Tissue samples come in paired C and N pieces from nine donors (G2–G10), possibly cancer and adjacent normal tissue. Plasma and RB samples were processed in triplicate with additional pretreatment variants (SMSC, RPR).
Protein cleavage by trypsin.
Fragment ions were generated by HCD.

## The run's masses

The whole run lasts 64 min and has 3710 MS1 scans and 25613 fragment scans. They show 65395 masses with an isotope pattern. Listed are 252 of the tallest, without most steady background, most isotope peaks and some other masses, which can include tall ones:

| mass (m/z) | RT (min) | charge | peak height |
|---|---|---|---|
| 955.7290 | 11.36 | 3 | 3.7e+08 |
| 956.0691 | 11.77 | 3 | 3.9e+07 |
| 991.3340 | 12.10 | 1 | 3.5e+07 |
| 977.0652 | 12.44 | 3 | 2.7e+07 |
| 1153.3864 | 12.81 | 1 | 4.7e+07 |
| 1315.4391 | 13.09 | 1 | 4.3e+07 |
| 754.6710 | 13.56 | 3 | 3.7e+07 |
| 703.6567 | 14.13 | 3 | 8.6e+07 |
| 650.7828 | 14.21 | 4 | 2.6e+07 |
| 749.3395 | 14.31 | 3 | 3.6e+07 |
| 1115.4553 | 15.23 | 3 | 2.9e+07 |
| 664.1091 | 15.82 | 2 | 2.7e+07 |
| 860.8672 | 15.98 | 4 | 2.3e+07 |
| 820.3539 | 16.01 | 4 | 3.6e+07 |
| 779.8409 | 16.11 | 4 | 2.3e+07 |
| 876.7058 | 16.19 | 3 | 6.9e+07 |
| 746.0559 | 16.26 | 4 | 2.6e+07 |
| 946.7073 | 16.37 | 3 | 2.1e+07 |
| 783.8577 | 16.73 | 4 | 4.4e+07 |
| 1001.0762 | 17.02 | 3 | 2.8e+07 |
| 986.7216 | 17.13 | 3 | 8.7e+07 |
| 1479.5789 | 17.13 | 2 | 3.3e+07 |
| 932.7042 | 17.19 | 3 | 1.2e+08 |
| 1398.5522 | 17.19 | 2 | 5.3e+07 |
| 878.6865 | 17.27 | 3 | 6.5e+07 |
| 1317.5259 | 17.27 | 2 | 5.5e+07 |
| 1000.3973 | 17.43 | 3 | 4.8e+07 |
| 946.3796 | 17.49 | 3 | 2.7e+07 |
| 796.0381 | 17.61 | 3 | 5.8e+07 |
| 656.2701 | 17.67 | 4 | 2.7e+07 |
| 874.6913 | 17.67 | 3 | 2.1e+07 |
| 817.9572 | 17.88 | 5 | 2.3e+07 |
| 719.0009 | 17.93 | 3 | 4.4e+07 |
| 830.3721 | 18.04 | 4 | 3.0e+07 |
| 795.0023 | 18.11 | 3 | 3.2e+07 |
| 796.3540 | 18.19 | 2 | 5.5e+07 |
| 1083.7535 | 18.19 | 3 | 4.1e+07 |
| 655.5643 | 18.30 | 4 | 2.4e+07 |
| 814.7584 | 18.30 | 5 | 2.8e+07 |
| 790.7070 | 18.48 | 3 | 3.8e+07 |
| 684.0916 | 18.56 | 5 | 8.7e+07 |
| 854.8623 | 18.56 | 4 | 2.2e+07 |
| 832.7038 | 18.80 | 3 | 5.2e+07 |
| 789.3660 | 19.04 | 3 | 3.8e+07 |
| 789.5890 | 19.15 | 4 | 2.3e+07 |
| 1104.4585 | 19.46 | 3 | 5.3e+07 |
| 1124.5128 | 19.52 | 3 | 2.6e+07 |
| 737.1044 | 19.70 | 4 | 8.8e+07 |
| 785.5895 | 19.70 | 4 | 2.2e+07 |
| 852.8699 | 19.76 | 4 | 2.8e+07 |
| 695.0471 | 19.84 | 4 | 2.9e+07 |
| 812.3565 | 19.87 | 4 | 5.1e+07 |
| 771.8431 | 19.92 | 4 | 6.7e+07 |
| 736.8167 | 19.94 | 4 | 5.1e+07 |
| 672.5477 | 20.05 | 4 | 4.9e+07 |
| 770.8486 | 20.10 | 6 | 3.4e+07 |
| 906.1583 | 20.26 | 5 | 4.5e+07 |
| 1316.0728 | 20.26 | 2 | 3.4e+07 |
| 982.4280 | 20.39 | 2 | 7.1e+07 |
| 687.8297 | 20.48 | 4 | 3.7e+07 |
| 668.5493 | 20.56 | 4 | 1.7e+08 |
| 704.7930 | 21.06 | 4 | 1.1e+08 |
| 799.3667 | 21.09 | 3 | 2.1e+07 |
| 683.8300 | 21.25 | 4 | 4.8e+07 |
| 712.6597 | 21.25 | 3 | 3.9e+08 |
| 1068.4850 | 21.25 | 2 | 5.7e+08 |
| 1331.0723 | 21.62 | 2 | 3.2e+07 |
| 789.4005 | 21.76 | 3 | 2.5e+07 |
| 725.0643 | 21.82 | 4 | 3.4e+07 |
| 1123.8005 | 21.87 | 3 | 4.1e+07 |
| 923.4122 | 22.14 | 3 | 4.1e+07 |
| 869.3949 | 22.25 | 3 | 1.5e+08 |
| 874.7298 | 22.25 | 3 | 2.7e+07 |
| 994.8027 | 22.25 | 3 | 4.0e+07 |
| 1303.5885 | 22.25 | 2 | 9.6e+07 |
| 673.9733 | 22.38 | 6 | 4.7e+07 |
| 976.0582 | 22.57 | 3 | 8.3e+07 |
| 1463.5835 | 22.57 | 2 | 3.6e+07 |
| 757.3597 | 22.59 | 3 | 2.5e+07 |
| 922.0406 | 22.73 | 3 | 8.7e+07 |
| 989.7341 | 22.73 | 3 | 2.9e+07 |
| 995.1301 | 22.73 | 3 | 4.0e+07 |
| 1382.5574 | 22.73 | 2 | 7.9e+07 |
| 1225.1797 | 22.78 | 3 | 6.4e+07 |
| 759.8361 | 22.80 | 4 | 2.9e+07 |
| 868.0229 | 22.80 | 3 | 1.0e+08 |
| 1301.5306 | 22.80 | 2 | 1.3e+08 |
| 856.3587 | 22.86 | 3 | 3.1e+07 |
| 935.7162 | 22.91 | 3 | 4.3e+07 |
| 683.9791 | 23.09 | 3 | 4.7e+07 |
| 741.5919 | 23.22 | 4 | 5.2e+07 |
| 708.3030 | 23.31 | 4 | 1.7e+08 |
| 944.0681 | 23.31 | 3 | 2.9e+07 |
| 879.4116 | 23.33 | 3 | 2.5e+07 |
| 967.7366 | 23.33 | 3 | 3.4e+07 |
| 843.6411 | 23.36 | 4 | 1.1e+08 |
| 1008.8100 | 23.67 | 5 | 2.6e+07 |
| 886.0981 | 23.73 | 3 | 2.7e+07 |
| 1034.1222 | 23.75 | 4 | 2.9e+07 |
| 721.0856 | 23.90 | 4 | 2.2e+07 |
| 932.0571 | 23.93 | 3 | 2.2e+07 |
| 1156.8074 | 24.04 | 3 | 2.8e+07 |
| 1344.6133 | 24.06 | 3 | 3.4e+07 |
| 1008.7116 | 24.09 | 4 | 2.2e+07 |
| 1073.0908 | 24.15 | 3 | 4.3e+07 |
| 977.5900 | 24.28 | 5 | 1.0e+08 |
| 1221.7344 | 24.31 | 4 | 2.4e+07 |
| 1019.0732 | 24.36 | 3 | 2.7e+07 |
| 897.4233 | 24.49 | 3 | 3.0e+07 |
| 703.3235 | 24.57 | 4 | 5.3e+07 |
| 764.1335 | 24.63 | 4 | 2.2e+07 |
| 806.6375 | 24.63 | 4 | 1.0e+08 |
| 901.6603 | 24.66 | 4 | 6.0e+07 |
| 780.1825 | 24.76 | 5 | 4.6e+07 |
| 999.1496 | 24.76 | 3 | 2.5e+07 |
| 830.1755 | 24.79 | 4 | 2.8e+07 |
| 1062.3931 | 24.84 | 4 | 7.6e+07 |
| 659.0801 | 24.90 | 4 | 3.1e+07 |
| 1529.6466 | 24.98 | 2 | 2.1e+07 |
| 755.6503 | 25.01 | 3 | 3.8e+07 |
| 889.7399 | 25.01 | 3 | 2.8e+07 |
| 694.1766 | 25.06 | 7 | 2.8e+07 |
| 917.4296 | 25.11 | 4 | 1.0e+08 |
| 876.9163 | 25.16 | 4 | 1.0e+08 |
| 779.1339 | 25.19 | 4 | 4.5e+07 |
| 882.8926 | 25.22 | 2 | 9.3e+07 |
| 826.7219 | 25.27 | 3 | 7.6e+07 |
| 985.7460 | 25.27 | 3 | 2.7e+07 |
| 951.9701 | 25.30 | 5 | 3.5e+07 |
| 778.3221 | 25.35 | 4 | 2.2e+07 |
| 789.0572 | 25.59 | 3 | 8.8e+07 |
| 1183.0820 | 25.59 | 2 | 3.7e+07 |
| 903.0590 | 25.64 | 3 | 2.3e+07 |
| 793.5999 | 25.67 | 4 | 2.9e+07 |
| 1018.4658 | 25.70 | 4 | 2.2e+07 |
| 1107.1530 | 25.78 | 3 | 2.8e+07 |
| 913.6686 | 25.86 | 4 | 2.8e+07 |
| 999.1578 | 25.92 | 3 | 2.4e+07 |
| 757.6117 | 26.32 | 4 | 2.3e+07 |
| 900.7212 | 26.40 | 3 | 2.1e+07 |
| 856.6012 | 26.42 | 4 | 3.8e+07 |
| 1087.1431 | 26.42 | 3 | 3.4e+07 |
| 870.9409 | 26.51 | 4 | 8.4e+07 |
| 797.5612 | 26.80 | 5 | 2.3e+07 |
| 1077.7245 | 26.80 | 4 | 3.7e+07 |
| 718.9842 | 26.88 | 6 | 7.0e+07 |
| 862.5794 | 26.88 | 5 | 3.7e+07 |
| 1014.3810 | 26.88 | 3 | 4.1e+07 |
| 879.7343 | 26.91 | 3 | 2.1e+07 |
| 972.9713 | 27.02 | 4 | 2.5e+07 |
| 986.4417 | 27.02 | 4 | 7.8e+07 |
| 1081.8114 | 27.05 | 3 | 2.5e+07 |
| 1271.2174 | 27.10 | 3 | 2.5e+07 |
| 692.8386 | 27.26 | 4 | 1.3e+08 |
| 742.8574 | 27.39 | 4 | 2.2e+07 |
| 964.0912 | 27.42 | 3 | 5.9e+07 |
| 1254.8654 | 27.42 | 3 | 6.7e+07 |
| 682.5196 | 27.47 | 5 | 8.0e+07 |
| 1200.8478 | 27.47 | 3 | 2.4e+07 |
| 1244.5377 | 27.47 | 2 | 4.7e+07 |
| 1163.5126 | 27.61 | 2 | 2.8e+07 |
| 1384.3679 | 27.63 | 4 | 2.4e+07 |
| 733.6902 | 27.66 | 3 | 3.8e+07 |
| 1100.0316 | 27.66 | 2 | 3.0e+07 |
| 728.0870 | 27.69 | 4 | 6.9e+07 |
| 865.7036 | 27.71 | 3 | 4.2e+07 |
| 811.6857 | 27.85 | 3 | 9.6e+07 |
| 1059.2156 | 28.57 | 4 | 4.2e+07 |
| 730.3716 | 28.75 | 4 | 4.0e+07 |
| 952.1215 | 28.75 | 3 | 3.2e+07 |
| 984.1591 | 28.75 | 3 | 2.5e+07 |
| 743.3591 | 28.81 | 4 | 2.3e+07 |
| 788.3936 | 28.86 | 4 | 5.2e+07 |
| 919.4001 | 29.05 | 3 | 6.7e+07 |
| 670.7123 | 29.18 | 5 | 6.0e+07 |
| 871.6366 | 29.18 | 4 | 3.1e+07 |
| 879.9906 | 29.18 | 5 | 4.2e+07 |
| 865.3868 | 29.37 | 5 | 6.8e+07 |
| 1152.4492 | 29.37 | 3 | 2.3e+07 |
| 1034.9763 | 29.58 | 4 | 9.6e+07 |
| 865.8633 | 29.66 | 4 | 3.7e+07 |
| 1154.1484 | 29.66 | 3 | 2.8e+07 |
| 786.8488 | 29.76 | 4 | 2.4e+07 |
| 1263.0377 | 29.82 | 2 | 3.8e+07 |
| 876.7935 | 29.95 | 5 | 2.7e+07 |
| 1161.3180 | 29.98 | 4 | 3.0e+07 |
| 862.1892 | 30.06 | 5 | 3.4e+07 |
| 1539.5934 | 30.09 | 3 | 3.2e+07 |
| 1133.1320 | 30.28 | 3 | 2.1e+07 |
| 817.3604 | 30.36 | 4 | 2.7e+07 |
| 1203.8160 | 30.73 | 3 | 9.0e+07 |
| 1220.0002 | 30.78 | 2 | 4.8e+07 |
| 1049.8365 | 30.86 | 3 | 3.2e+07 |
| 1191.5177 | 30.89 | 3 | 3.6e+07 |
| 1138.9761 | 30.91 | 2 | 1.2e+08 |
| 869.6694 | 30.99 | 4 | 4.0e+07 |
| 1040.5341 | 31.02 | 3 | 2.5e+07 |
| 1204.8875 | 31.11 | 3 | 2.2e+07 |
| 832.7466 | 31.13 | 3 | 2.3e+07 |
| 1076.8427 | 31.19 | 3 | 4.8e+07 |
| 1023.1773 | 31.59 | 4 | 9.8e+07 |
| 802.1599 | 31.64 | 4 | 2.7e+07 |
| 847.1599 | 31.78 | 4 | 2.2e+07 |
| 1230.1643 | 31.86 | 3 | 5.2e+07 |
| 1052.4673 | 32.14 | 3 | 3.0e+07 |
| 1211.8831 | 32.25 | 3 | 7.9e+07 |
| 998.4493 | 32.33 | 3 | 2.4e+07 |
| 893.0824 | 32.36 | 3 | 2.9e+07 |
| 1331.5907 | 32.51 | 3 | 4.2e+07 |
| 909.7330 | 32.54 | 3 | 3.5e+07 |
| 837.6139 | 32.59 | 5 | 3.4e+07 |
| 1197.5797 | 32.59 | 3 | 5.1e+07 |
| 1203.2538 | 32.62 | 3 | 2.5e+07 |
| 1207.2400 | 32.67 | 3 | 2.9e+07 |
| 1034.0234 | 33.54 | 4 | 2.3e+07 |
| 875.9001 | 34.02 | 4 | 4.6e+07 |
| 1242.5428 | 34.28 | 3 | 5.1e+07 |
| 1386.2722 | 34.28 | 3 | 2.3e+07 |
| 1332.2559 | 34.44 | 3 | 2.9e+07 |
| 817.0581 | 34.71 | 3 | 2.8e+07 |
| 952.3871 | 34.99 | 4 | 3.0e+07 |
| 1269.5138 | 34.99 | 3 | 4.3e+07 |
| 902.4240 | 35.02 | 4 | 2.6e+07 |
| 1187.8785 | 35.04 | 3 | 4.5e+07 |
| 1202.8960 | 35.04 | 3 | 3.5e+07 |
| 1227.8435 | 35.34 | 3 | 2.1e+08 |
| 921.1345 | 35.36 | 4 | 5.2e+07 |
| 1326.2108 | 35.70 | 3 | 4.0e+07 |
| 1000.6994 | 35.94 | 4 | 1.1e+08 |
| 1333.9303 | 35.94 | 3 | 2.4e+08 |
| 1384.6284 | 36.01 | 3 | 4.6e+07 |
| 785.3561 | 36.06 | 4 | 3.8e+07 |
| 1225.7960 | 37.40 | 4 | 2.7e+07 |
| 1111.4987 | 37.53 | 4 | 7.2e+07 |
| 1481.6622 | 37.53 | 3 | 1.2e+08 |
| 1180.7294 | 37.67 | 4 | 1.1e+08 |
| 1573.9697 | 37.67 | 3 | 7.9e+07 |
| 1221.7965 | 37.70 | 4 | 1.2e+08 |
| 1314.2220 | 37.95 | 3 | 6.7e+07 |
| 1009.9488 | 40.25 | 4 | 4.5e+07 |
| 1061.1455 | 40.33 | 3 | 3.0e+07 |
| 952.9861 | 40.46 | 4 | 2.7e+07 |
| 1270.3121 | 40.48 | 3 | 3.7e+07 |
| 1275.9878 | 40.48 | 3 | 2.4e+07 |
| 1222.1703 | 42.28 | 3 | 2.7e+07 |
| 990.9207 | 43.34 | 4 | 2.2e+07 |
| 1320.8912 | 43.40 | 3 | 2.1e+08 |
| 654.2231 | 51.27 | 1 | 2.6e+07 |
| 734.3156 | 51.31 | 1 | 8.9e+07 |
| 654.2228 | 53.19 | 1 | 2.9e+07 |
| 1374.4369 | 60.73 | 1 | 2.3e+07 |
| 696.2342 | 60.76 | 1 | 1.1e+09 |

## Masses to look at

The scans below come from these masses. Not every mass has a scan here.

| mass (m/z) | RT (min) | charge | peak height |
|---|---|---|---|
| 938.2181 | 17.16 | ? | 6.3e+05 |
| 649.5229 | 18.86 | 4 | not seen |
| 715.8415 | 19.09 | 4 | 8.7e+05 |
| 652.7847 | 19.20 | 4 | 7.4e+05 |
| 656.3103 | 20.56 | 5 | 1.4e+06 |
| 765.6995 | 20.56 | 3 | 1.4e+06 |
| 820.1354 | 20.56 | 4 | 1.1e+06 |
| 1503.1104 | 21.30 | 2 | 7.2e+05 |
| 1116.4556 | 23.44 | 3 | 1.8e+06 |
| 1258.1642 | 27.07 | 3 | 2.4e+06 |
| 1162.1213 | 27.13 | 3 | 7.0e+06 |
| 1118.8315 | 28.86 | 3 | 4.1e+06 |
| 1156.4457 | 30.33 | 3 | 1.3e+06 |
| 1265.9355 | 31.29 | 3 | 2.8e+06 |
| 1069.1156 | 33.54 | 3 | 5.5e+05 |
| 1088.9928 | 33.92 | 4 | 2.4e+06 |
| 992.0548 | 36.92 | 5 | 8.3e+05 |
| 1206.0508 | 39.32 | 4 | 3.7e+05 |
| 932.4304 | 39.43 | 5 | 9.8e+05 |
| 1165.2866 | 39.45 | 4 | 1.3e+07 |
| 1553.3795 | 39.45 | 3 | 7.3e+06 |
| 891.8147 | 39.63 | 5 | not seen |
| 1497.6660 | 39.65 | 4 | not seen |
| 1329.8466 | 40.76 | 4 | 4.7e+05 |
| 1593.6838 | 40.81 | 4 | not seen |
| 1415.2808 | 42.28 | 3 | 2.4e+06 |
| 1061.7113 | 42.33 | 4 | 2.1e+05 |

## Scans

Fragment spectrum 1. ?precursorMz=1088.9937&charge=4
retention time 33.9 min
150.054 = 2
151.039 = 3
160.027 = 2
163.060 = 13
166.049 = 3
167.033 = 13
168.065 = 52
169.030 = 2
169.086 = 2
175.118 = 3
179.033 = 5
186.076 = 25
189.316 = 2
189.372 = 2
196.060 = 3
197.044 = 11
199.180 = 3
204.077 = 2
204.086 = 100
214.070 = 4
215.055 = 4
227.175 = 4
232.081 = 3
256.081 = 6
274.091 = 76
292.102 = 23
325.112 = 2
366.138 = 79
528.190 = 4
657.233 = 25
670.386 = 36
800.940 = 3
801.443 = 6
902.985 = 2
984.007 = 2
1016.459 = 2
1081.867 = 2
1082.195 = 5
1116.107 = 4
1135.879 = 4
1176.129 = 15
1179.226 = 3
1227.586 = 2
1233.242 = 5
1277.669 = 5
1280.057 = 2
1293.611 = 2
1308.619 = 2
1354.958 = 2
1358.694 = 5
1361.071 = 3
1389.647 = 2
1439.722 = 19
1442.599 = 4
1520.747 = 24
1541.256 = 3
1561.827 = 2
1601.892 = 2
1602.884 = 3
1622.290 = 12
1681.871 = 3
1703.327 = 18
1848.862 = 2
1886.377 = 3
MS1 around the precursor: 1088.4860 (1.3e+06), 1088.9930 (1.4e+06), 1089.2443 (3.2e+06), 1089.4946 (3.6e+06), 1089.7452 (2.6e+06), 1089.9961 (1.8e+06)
Candidate sequences: unidentified

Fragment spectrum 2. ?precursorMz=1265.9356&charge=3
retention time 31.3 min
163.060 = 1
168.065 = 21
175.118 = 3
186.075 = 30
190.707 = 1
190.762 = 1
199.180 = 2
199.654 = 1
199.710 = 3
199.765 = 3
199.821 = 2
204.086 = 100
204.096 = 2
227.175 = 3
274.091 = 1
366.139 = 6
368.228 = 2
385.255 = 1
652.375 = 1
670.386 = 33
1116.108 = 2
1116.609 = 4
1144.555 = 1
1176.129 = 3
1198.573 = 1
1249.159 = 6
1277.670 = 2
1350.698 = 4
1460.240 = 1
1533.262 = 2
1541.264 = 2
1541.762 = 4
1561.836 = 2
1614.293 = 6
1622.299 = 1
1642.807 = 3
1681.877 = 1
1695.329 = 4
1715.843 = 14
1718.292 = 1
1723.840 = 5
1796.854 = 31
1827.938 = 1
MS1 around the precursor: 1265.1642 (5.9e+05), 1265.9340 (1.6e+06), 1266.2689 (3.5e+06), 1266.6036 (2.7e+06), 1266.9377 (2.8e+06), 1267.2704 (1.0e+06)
Candidate sequences:
1) IIVPLNNREN(HexNAc5Hex3Fuc1)ISDPTSPLR [0.90]
Ion assignments:
175.118 y1
385.255 y3
670.386 y6
227.175 b2
368.228 y3-NH3
652.375 y6-H2O
199.180 a2
168.065 HexNAc-2H2O
186.075 HexNAc-H2O
204.086 HexNAc
366.139 HexHexNAc
1176.129 Y1^2
1249.159 Y1+Fuc^2
1277.670 Y2^2
1350.698 Y2+Fuc^2

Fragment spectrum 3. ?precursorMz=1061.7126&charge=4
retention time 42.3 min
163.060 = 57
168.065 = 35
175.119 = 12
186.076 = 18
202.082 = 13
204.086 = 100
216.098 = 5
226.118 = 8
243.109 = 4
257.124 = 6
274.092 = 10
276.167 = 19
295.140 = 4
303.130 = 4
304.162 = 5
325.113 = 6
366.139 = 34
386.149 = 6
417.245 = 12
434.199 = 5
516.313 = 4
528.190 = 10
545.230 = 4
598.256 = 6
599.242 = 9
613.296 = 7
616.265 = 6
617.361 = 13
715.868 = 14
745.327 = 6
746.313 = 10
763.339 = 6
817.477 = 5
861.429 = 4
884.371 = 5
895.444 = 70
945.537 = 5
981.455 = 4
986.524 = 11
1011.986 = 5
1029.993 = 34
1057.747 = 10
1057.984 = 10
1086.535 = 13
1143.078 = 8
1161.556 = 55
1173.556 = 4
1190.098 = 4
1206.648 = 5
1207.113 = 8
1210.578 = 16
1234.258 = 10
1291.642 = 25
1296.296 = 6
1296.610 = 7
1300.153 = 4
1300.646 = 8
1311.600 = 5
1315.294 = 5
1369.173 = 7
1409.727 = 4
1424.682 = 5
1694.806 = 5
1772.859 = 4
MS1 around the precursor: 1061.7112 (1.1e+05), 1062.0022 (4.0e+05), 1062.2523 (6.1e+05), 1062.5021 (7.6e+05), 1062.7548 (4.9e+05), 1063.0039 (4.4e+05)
Candidate sequences:
1) DLNGNVFQDAVFN(HexNAc2Hex9)QTVTVIER [0.90]
Ion assignments:
175.119 y1
304.162 y2
417.245 y3
516.313 y4
617.361 y5
817.477 y7
945.537 y8
1206.648 y10
613.296 b6
1173.556 b11
168.065 HexNAc-2H2O
186.076 HexNAc-H2O
204.086 HexNAc
366.139 HexHexNAc
528.190 Hex2HexNAc
861.429 Y1^3
1190.098 Y0^2
1291.642 Y1^2

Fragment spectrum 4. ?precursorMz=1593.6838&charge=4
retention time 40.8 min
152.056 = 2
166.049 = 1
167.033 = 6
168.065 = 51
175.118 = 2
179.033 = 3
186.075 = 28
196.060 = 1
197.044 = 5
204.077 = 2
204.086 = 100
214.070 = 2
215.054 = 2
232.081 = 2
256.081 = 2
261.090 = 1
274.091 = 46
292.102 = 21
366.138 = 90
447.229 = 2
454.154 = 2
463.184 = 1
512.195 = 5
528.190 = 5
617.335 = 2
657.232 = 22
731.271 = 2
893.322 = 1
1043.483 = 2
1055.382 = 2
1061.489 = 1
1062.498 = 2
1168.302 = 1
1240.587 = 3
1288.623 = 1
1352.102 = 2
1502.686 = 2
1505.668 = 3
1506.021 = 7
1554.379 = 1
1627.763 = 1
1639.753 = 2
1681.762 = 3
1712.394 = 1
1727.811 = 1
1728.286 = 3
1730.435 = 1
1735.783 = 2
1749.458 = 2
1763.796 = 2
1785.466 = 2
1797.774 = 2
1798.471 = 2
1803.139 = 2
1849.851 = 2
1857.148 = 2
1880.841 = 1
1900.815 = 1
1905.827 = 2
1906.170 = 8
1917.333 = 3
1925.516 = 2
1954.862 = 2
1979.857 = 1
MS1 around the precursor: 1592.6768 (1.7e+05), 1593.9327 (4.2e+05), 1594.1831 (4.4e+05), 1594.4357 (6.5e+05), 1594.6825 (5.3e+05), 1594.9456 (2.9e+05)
Candidate sequences: none found

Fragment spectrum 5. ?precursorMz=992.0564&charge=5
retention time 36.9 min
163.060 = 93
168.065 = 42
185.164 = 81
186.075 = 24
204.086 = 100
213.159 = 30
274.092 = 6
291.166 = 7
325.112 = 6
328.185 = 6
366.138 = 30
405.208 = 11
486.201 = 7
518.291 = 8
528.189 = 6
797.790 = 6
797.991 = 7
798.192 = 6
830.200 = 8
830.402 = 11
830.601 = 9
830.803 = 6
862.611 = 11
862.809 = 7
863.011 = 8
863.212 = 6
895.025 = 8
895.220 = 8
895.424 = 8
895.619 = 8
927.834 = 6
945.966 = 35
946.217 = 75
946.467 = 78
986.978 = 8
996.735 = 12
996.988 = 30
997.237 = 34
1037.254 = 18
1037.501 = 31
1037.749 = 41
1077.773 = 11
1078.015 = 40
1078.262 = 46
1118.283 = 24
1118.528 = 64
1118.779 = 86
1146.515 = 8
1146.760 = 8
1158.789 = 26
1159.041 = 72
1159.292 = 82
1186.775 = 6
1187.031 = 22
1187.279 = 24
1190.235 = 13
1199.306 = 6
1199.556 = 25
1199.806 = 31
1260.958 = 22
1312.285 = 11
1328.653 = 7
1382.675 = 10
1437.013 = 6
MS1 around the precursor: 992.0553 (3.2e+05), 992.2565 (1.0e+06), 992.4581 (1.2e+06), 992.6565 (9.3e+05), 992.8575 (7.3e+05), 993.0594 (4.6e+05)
Candidate sequences: unidentified

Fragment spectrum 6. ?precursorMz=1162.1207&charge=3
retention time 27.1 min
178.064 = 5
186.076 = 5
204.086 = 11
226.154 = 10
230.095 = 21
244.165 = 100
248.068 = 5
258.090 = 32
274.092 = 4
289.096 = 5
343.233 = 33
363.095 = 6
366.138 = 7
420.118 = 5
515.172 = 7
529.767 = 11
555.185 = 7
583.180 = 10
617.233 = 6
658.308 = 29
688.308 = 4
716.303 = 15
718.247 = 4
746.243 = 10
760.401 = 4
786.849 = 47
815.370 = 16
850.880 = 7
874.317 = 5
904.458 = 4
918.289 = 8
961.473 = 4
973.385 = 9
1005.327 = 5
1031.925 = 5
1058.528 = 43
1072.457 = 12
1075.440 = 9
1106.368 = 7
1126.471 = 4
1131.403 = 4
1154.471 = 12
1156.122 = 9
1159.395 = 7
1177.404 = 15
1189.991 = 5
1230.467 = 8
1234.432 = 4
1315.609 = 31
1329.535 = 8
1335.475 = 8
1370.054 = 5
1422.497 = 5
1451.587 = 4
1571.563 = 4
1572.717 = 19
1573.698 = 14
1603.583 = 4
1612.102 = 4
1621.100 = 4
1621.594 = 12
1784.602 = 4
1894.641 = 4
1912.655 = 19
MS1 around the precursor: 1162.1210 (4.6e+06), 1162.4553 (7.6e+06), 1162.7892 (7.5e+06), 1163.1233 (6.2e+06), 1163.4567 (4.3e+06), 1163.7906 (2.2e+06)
Candidate sequences:
1) C(cam)SDGYYGDSTAGTSSDC(cam)QPC(cam)PC(cam)PGGSSC(cam)AVVPK [0.99]
Ion assignments:
244.165 y2
343.233 y3
760.401 y7
904.458 y9
961.473 y10
1058.528 y11
529.767 y11^2
1315.609 y13
658.308 y13^2
786.849 y15^2
850.880 y16^2
1031.925 y19^2
1075.440 y20^2
1154.471 y22^2
1189.991 y23^2
1370.054 y27^2
1451.587 y28^2
248.068 b2
363.095 b3
420.118 b4
583.180 b5
746.243 b6
918.289 b8
1005.327 b9
1106.368 b10
1177.404 b11
1234.432 b12
1335.475 b13
1422.497 b14
1784.602 b17
1912.655 b18
226.154 y2-H2O
1159.395 b11-H2O
1894.641 b18-H2O
555.185 a5
718.247 a6
1156.122 prec-H2O^3
230.095 PC(cam)-CO internal
258.090 PC(cam) internal
289.096 C(cam)Q internal
515.172 PC(cam)PC(cam) internal

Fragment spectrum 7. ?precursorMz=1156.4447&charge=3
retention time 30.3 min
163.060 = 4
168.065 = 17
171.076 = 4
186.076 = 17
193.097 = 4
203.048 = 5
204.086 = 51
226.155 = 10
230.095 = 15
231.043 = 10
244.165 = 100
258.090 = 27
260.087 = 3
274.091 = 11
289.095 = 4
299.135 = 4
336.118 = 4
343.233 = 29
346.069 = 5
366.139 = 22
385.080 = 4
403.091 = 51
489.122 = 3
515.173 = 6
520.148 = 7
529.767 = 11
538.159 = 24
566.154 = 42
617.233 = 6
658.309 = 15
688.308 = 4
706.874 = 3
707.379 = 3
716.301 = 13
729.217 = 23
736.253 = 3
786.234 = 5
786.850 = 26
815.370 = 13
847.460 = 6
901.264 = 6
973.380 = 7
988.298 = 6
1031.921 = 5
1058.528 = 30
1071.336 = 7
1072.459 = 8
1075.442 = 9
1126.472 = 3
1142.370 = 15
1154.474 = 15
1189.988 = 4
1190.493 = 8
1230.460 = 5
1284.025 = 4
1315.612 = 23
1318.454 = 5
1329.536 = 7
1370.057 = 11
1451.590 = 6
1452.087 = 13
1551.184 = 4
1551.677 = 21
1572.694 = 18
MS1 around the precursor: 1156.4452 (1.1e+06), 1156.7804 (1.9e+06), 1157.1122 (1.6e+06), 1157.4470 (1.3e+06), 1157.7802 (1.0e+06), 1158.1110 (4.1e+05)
Relative to scan 6, this peptide measures about 17.03 Da lighter. Recurring here: scan 6's y13^2, y15^2, y19^2, y20^2, y22^2, y23^2, y27^2 and y28^2. Shifted by that mass: scan 6's b2 to 231.043, b3 to 346.069, b4 to 403.091, b5 to 566.154, b6 to 729.217.
Candidate sequences:
1) C(pyrocam)SDGYYGDSTAGTSSDC(cam)QPC(cam)PC(cam)PGGSSC(cam)AVVPK [0.75]
2) another sequence or form [0.25]
Ion assignments:
244.165 y2
343.233 y3
1058.528 y11
529.767 y11^2
1315.612 y13
658.309 y13^2
1572.694 y15
786.850 y15^2
1031.921 y19^2
1075.442 y20^2
1154.474 y22^2
1189.988 y23^2
1284.025 y25^2
1370.057 y27^2
1451.590 y28^2
231.043 b2
346.069 b3
403.091 b4
566.154 b5
729.217 b6
786.234 b7
901.264 b8
988.298 b9
1318.454 b13
226.155 y2-H2O
385.080 b4-H2O
1071.336 b10-H2O
1142.370 b11-H2O
203.048 a2
538.159 a5
230.095 PC(cam)-CO internal
258.090 PC(cam) internal
260.087 SDG internal
289.095 C(cam)Q internal
299.135 PGGS internal
336.118 DGY internal
515.173 PC(cam)PC(cam) internal
1190.493 y23^2 M+1
1452.087 y28^2 M+1

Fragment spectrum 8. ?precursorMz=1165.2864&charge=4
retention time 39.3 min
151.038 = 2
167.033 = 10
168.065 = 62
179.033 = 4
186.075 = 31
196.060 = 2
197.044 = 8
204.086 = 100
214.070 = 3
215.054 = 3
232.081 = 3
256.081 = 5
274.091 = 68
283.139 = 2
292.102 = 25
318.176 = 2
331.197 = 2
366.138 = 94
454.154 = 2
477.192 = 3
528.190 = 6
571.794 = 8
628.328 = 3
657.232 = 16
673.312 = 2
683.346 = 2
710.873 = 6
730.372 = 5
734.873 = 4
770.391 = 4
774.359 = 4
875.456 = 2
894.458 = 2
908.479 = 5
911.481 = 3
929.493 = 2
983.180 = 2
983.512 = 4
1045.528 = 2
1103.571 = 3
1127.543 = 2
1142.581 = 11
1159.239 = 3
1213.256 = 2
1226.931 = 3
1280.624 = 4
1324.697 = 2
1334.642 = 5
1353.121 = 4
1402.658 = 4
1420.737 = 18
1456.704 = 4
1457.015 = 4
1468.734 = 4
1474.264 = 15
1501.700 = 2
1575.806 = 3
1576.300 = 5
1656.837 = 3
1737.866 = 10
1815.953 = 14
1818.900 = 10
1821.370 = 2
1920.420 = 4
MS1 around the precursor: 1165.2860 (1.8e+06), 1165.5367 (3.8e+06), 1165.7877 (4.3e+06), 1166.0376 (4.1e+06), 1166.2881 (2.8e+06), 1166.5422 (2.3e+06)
Candidate sequences:
1) IADTN(HexNAc4Hex5NeuAc1)ITSIPQGLPPSLTELHLDGNK [0.90]
Ion assignments:
318.176 y3
683.346 y6
1420.737 y13
710.873 y13^2
1815.953 y17
908.479 y17^2
628.328 b6
929.493 b9
1324.697 b13
911.481 b9-H2O
168.065 HexNAc-2H2O
186.075 HexNAc-H2O
204.086 HexNAc
274.091 NeuAc-H2O
292.102 NeuAc
366.138 HexHexNAc
528.190 Hex2HexNAc
657.232 HexHexNAcNeuAc
983.180 Y1^3
1474.264 Y1^2
1575.806 Y2^2
1656.837 Y3^2
1737.866 Y4^2
283.139 PQG internal
983.512 Y1^3 M+1
1576.300 Y2^2 M+1

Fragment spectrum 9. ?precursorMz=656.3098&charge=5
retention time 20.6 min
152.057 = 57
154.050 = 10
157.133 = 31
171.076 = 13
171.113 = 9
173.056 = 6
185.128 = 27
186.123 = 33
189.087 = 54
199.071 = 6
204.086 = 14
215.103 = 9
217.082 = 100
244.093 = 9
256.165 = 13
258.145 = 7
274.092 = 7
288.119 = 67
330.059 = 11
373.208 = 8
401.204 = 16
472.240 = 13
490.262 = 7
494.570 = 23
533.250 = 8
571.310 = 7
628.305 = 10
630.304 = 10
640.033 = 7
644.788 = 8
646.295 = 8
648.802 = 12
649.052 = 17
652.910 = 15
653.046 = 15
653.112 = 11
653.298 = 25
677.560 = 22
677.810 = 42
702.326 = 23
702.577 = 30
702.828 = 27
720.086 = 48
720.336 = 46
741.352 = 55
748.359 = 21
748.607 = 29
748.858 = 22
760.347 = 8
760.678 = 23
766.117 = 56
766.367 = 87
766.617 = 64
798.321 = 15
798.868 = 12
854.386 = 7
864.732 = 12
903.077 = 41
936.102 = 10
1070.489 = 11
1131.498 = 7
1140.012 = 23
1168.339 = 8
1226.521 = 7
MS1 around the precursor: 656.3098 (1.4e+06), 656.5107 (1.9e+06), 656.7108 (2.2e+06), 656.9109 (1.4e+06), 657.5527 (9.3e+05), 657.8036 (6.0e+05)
Candidate sequences:
1) SEALAVDGAGKPGAEEAQDPEGKGEQEHSQQK [0.90]
Ion assignments:
490.262 y4
1070.489 y9
628.305 y11^2
741.352 y13^2
494.570 y13^3
798.868 y14^2
1140.012 y21^2
760.347 y21^3
864.732 y25^3
903.077 y26^3
936.102 y27^3
217.082 b2
288.119 b3
401.204 b4
472.240 b5
571.310 b6
258.145 y2-NH3
854.386 y15-NH3^2
1131.498 y21-NH3^2
199.071 b2-H2O
189.087 a2
373.208 a4
652.910 prec-NH3^5
244.093 DGA internal
256.165 ALA internal
653.112 prec-NH3^5 M+1

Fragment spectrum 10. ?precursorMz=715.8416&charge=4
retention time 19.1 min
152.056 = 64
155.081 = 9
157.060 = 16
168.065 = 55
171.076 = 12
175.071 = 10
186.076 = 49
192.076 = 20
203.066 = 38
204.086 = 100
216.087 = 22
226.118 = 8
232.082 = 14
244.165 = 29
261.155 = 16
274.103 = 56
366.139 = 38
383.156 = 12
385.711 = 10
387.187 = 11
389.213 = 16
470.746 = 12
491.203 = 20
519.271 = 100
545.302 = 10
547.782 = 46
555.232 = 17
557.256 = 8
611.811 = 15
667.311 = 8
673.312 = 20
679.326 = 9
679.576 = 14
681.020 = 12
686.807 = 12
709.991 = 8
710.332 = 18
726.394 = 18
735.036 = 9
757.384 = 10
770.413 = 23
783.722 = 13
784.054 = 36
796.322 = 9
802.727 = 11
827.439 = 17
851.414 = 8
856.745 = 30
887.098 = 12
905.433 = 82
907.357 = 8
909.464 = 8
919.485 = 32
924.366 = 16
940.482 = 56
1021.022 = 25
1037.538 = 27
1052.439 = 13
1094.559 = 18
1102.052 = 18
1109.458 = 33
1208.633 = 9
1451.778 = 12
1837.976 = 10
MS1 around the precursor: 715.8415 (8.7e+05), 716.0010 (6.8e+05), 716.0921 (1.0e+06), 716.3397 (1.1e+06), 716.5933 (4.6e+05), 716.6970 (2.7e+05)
Candidate sequences: unassigned

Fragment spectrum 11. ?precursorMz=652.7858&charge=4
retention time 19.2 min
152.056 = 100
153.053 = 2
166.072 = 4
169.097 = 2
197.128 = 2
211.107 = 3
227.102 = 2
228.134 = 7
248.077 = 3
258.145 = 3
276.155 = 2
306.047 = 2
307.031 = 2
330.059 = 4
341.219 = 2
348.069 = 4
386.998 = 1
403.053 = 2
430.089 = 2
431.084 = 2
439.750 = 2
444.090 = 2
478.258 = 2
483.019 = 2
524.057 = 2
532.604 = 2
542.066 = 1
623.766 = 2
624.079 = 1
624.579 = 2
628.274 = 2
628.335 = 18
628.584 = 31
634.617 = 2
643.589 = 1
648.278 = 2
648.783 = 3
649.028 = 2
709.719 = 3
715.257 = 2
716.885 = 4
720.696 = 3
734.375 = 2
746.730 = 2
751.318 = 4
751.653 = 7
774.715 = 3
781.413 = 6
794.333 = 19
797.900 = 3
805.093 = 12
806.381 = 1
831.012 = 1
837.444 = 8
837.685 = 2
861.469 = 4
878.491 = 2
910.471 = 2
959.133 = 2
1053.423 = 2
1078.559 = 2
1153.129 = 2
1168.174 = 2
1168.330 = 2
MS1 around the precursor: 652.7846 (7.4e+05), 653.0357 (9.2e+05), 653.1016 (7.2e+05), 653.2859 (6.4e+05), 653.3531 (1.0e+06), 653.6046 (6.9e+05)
Candidate sequences:
1) VQEGSARPPSAVAC(cam)EDC(cam)SC(cam)RDEK [0.60]
2) another sequence or form [0.40]
Ion assignments:
276.155 y2
715.257 y11^2
751.318 y20^3
228.134 b2
258.145 y2-H2O
211.107 b2-NH3
648.278 prec-H2O^4
751.653 y20^3 M+1

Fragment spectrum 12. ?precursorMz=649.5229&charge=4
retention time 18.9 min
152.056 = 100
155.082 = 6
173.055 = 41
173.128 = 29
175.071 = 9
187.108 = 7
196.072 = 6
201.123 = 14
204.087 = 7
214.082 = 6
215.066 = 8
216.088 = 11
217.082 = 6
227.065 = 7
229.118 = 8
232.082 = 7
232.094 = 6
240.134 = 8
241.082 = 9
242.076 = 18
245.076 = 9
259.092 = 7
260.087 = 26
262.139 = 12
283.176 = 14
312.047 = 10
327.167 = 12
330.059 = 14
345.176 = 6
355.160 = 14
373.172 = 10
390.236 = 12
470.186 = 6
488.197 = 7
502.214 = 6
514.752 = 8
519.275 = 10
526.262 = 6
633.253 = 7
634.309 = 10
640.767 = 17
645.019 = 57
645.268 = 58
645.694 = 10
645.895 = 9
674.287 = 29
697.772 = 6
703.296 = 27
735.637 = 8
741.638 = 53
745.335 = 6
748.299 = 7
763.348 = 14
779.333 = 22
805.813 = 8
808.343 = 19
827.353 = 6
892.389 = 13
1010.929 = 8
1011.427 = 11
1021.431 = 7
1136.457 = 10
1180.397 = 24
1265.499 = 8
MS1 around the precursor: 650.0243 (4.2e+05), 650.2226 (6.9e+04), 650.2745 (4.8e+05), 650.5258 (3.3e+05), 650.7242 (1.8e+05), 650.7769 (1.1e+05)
Candidate sequences:
1) N(deam)GSLDSPGKQDTEEDEEEDEKDK [0.98]
Ion assignments:
262.139 y2
390.236 y3
519.275 y4
634.309 y5
763.348 y6
892.389 y7
1021.431 y8
1136.457 y9
1265.499 y10
633.253 y10^2
697.772 y11^2
748.299 y12^2
805.813 y13^2
1010.929 y17^2
674.287 y17^3
703.296 y18^3
741.638 y19^3
779.333 y20^3
808.343 y21^3
827.353 y22^3
173.055 b2
260.087 b3
373.172 b4
488.197 b5
187.108 y3-NH3^2
745.335 y6-H2O
502.214 y8-H2O^2
242.076 b3-H2O
355.160 b4-H2O
470.186 b5-H2O
232.094 a3
345.176 a4
645.019 prec-H2O^4
645.268 prec-NH3^4
155.082 PG internal
173.128 SL-CO internal
201.123 SL internal
217.082 DT internal
227.065 ED-H2O internal
229.118 LD internal
241.082 EE-H2O internal
245.076 ED internal
259.092 EE internal
283.176 PGK internal
526.262 PGKQD internal
1011.427 y17^2 M+1

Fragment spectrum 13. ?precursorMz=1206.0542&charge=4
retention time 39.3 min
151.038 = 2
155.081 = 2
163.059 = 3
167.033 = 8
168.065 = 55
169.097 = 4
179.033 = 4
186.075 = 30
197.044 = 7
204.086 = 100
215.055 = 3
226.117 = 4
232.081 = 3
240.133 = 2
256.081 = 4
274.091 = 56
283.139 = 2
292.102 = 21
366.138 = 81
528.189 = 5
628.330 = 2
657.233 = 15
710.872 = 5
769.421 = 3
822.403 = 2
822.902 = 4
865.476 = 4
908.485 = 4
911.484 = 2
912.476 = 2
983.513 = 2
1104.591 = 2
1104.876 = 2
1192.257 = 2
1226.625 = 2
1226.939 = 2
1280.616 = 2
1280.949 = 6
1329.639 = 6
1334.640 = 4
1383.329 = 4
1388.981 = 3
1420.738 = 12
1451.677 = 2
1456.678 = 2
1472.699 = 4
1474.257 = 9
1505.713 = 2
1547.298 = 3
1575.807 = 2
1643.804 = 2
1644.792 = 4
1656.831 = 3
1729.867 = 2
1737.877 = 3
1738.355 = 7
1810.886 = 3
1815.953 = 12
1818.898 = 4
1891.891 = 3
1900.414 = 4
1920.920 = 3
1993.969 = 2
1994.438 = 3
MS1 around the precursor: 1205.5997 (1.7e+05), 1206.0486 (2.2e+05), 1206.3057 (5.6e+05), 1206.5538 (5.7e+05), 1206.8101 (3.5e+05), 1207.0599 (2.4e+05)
Candidate sequences: none found

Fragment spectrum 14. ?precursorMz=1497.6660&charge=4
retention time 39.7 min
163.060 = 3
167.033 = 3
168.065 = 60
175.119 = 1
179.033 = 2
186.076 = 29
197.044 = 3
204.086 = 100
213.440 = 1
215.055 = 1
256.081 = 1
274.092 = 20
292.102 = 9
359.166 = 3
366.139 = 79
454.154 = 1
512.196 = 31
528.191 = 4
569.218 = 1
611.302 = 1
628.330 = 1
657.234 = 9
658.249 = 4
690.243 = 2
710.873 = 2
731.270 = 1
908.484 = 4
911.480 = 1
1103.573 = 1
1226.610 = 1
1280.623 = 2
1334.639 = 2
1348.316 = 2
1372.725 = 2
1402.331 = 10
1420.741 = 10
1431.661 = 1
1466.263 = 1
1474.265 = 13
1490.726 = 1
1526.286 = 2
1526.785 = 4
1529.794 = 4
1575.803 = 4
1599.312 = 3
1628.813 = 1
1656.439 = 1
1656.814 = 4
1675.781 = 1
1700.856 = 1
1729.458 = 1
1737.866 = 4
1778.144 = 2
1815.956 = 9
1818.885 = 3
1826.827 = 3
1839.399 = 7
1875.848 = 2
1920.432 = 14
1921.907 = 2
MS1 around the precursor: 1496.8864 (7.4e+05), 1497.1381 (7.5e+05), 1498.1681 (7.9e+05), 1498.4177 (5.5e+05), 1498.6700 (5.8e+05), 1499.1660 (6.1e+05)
Candidate sequences: unidentified

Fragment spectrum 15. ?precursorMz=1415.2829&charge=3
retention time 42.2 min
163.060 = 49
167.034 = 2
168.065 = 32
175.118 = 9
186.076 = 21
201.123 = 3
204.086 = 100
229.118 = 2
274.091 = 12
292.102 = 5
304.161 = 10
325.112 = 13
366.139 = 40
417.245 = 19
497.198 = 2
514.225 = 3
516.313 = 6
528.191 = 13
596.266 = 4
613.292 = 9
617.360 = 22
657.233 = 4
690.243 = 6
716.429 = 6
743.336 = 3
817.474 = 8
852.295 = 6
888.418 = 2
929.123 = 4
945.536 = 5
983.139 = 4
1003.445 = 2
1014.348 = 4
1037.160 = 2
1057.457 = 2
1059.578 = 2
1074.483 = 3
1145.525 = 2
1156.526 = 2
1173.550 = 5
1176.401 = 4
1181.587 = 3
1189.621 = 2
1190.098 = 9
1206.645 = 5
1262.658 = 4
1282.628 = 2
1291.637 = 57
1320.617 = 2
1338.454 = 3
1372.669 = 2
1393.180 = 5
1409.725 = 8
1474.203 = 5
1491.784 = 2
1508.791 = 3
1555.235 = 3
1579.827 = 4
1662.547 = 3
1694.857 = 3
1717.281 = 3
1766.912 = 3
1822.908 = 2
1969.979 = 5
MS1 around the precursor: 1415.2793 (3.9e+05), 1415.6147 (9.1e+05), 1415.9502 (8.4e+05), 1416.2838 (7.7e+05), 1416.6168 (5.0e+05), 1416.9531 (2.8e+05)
Candidate sequences:
1) DLNGNVFQDAVFNQTVTVIER carrying about 1865 Da of N-glycan of unsettled composition [0.90]
Ion assignments:
175.118 y1
304.161 y2
417.245 y3
516.313 y4
617.360 y5
716.429 y6
817.474 y7
945.536 y8
1059.578 y9
1206.645 y10
1491.784 y13
1766.912 y15
229.118 b2
514.225 b5
613.292 b6
888.418 b8
1003.445 b9
1074.483 b10
1173.550 b11
1320.617 b12
1189.621 y10-NH3
497.198 b5-NH3
596.266 b6-NH3
743.336 b7-NH3
1057.457 b10-NH3
1156.526 b11-NH3
201.123 a2
168.065 HexNAc-2H2O
186.076 HexNAc-H2O
204.086 HexNAc
366.139 HexHexNAc
528.191 Hex2HexNAc
929.123 Y2^3
983.139 Y3^3
1037.160 Y4^3
1190.098 Y0^2
1291.637 Y1^2
1393.180 Y2^2
1474.203 Y3^2
1555.235 Y4^2

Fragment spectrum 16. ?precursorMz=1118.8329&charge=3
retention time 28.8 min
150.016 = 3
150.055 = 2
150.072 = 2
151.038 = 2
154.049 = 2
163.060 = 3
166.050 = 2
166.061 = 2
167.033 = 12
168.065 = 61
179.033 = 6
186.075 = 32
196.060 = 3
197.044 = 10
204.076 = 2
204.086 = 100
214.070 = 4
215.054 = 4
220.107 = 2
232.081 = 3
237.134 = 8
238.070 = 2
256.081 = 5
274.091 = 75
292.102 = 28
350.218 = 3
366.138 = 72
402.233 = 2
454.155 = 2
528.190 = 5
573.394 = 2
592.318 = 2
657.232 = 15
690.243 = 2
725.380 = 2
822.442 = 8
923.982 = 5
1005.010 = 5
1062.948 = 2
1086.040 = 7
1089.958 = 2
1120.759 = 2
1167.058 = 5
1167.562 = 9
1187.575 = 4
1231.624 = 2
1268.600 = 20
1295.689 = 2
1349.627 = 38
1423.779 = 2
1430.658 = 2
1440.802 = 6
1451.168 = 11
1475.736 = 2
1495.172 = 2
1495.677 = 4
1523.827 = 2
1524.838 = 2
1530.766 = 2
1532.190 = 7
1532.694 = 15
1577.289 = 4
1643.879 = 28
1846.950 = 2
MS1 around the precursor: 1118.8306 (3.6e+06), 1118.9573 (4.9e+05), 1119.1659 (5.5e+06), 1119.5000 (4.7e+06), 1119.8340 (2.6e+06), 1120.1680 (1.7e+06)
Candidate sequences:
1) VHIN(HexNAc4Hex5NeuAc1)TTSDSILLK [0.90]
Ion assignments:
573.394 y5
402.233 y11^3
237.134 b2
350.218 b3
168.065 HexNAc-2H2O
186.075 HexNAc-H2O
204.086 HexNAc
274.091 NeuAc-H2O
292.102 NeuAc
366.138 HexHexNAc
528.190 Hex2HexNAc
657.232 HexHexNAcNeuAc
822.442 Y1^2
923.982 Y2^2
1005.010 Y3^2
1086.040 Y4^2
1167.058 Y5^2
1440.802 Y0
1643.879 Y1
1846.950 Y2
1167.562 Y5^2 M+1

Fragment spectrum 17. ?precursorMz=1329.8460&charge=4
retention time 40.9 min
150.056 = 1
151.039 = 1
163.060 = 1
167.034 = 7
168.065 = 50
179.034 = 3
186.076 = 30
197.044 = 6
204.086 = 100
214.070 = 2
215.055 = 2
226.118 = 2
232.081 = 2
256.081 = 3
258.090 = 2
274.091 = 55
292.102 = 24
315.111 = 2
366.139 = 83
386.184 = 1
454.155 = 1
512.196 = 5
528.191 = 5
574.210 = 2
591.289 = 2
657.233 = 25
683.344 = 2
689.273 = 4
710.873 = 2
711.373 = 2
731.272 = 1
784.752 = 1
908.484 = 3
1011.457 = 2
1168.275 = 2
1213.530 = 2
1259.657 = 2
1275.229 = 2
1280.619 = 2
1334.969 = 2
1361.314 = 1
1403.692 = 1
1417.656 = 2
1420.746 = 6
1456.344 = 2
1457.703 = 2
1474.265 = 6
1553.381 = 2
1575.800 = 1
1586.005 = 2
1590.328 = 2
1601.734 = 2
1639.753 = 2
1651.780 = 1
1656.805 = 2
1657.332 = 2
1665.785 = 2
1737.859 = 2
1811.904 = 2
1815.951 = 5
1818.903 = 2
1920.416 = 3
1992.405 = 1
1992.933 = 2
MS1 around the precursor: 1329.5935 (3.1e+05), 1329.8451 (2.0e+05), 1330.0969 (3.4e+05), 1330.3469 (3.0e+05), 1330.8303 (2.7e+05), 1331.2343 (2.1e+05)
Candidate sequences: unassigned

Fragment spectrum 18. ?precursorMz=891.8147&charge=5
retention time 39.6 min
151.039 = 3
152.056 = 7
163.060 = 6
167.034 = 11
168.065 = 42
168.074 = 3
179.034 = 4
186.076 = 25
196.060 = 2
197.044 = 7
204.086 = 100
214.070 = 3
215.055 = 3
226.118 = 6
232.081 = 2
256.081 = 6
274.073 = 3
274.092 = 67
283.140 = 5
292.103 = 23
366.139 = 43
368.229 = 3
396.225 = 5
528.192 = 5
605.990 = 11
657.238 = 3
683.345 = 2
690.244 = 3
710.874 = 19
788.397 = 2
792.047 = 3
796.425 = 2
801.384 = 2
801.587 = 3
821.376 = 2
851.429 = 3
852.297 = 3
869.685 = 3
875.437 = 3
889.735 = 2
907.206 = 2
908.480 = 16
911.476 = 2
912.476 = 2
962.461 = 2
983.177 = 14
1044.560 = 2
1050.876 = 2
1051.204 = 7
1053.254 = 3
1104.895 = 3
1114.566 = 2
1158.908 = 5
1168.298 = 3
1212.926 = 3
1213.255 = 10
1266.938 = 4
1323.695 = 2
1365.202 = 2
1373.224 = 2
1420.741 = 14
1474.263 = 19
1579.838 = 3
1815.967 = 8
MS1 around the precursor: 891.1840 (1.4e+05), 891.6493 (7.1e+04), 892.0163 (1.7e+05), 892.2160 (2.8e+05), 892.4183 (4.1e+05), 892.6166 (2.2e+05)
Candidate sequences:
1) IADTN(HexNAc3Hex5NeuAc1)ITSIPQGLPPSLTELHLDGNK [0.90]
Ion assignments:
683.345 y6
796.425 y7
1323.695 y12
1420.741 y13
710.874 y13^2
1815.967 y17
908.480 y17^2
605.990 y17^3
911.476 b9-H2O
168.065 HexNAc-2H2O
186.076 HexNAc-H2O
204.086 HexNAc
274.092 NeuAc-H2O
292.103 NeuAc
366.139 HexHexNAc
528.192 Hex2HexNAc
657.238 HexHexNAcNeuAc
788.397 Y2^4
983.177 Y1^3
1050.876 Y2^3
1104.895 Y3^3
1158.908 Y4^3
1212.926 Y5^3
1474.263 Y1^2
226.118 PQ internal
283.140 PQG internal
396.225 IPQG internal
912.476 b9-H2O M+1
1051.204 Y2^3 M+1
1213.255 Y5^3 M+1

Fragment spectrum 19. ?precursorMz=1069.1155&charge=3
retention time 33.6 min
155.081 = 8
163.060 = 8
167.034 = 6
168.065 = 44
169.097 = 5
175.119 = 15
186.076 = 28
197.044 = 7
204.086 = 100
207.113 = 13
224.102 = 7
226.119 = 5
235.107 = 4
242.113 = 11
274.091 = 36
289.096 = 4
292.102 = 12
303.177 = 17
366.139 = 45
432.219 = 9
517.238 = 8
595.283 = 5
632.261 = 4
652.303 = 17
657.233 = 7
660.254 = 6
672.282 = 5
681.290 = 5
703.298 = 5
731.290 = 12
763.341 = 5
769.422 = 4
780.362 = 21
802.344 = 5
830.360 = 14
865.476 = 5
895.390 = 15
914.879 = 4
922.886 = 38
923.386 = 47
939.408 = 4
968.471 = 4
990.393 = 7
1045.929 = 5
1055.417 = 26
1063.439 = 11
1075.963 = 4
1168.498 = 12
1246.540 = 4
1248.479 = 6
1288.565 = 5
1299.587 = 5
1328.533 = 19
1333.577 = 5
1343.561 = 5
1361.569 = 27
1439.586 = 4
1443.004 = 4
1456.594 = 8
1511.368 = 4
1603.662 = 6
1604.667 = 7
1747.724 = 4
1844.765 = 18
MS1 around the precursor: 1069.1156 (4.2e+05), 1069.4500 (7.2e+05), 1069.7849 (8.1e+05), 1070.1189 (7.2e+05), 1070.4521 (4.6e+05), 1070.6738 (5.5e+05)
Candidate sequences: no reliable match

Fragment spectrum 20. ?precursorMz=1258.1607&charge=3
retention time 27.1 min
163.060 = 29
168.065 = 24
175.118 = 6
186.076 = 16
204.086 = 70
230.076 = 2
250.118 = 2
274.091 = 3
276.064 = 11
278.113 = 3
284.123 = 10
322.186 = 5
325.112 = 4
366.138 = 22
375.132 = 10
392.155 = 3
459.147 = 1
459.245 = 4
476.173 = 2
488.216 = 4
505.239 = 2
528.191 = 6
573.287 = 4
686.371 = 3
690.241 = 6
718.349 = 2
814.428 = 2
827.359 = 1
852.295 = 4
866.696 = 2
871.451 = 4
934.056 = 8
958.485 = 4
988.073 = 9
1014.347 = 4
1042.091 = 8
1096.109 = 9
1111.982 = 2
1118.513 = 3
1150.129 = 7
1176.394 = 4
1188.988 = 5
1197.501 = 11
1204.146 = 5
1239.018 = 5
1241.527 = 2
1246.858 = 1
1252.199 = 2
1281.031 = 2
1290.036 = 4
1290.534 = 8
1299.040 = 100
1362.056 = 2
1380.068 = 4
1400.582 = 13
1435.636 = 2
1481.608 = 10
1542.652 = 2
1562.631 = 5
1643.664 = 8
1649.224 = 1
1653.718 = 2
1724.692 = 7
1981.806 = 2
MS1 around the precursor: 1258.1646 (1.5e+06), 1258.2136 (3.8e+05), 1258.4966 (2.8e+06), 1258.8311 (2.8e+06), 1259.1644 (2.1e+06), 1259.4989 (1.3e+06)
Candidate sequences:
1) DC(cam)VLQC(cam)EEQN(HexNAc2Hex6)C(cam)SGGALNHFR [0.90]
Ion assignments:
175.118 y1
322.186 y2
459.245 y3
573.287 y4
686.371 y5
814.428 y7
871.451 y8
958.485 y9
1118.513 y10
276.064 b2
375.132 b3
488.216 b4
168.065 HexNAc-2H2O
186.076 HexNAc-H2O
204.086 HexNAc
366.138 HexHexNAc
528.191 Hex2HexNAc
934.056 Y2^3
988.073 Y3^3
1042.091 Y4^3
1096.109 Y5^3
1197.501 Y0^2
1299.040 Y1^2
1400.582 Y2^2
1481.608 Y3^2
1562.631 Y4^2
1643.664 Y5^2

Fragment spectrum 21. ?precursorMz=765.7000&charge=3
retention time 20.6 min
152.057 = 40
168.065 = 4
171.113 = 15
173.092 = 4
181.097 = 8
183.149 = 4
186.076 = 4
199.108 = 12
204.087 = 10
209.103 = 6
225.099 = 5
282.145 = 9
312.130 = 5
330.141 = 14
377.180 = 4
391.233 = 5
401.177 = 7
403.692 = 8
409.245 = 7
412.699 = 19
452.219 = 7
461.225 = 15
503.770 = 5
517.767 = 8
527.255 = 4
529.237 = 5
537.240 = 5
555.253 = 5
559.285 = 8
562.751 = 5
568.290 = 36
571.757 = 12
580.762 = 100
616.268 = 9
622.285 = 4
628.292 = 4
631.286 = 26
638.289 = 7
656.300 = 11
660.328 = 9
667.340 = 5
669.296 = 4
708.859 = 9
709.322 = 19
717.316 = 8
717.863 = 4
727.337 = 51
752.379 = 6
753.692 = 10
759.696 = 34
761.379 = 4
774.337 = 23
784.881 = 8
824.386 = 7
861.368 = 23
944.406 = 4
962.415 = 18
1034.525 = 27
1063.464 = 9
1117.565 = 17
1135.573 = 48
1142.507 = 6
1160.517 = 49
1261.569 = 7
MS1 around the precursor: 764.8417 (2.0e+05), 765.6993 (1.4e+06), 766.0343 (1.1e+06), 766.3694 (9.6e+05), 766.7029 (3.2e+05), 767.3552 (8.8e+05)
Candidate sequences:
1) ATGSTHTAPPITPTTSGTSQAHSS [0.99]
Ion assignments:
330.141 y3
401.177 y4
529.237 y5
616.268 y6
717.316 y7
774.337 y8
861.368 y9
962.415 y10
1063.464 y11
1160.517 y12
580.762 y12^2
1261.569 y13
631.286 y13^2
784.881 y16^2
173.092 b2
555.253 b6
656.300 b7
727.337 b8
824.386 b9
412.699 b9^2
461.225 b10^2
1034.525 b11
517.767 b11^2
1135.573 b12
568.290 b12^2
667.340 b14^2
717.863 b15^2
761.379 b16^2
312.130 y3-H2O
944.406 y10-H2O
1142.507 y12-H2O
571.757 y12-H2O^2
622.285 y13-H2O^2
537.240 b6-H2O
638.289 b7-H2O
709.322 b8-H2O
403.692 b9-H2O^2
452.219 b10-H2O^2
1117.565 b12-H2O
559.285 b12-H2O^2
708.859 b15-H2O^2
752.379 b16-H2O^2
527.255 a6
759.696 prec-H2O^3
171.113 TP-CO internal
181.097 TP-H2O internal
199.108 TP internal
209.103 AH internal
225.099 HS internal
409.245 PPIT internal

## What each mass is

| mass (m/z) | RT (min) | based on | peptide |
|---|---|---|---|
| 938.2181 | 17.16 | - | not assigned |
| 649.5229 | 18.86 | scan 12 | N(deam)GSLDSPGKQDTEEDEEEDEKDK |
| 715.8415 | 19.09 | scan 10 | not assigned |
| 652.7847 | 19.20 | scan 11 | VQEGSARPPSAVAC(cam)EDC(cam)SC(cam)RDEK (uncertain) |
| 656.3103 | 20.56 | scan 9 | SEALAVDGAGKPGAEEAQDPEGKGEQEHSQQK |
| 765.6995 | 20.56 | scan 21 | ATGSTHTAPPITPTTSGTSQAHSS |
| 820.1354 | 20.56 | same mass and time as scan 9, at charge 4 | SEALAVDGAGKPGAEEAQDPEGKGEQEHSQQK |
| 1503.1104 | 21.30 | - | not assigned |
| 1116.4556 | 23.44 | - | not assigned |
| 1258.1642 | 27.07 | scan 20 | DC(cam)VLQC(cam)EEQN(HexNAc2Hex6)C(cam)SGGALNHFR |
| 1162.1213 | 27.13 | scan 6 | C(cam)SDGYYGDSTAGTSSDC(cam)QPC(cam)PC(cam)PGGSSC(cam)AVVPK |
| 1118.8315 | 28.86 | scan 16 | VHIN(HexNAc4Hex5NeuAc1)TTSDSILLK |
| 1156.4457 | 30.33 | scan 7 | C(pyrocam)SDGYYGDSTAGTSSDC(cam)QPC(cam)PC(cam)PGGSSC(cam)AVVPK (uncertain) |
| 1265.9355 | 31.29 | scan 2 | IIVPLNNREN(HexNAc5Hex3Fuc1)ISDPTSPLR |
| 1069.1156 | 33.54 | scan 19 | not assigned |
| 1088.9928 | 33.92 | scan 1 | not assigned |
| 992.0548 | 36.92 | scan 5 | not assigned |
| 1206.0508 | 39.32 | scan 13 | not assigned |
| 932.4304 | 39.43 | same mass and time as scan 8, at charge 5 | IADTN(HexNAc4Hex5NeuAc1)ITSIPQGLPPSLTELHLDGNK |
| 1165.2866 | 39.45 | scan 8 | IADTN(HexNAc4Hex5NeuAc1)ITSIPQGLPPSLTELHLDGNK |
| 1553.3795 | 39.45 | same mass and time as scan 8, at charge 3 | IADTN(HexNAc4Hex5NeuAc1)ITSIPQGLPPSLTELHLDGNK |
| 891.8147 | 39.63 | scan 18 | IADTN(HexNAc3Hex5NeuAc1)ITSIPQGLPPSLTELHLDGNK |
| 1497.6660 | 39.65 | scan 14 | not assigned |
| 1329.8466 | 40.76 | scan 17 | not assigned |
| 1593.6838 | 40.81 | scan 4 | not assigned |
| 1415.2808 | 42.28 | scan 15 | DLNGNVFQDAVFNQTVTVIER plus an N-glycan near 1865 Da; its composition is open |
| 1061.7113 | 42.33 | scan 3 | DLNGNVFQDAVFN(HexNAc2Hex9)QTVTVIER |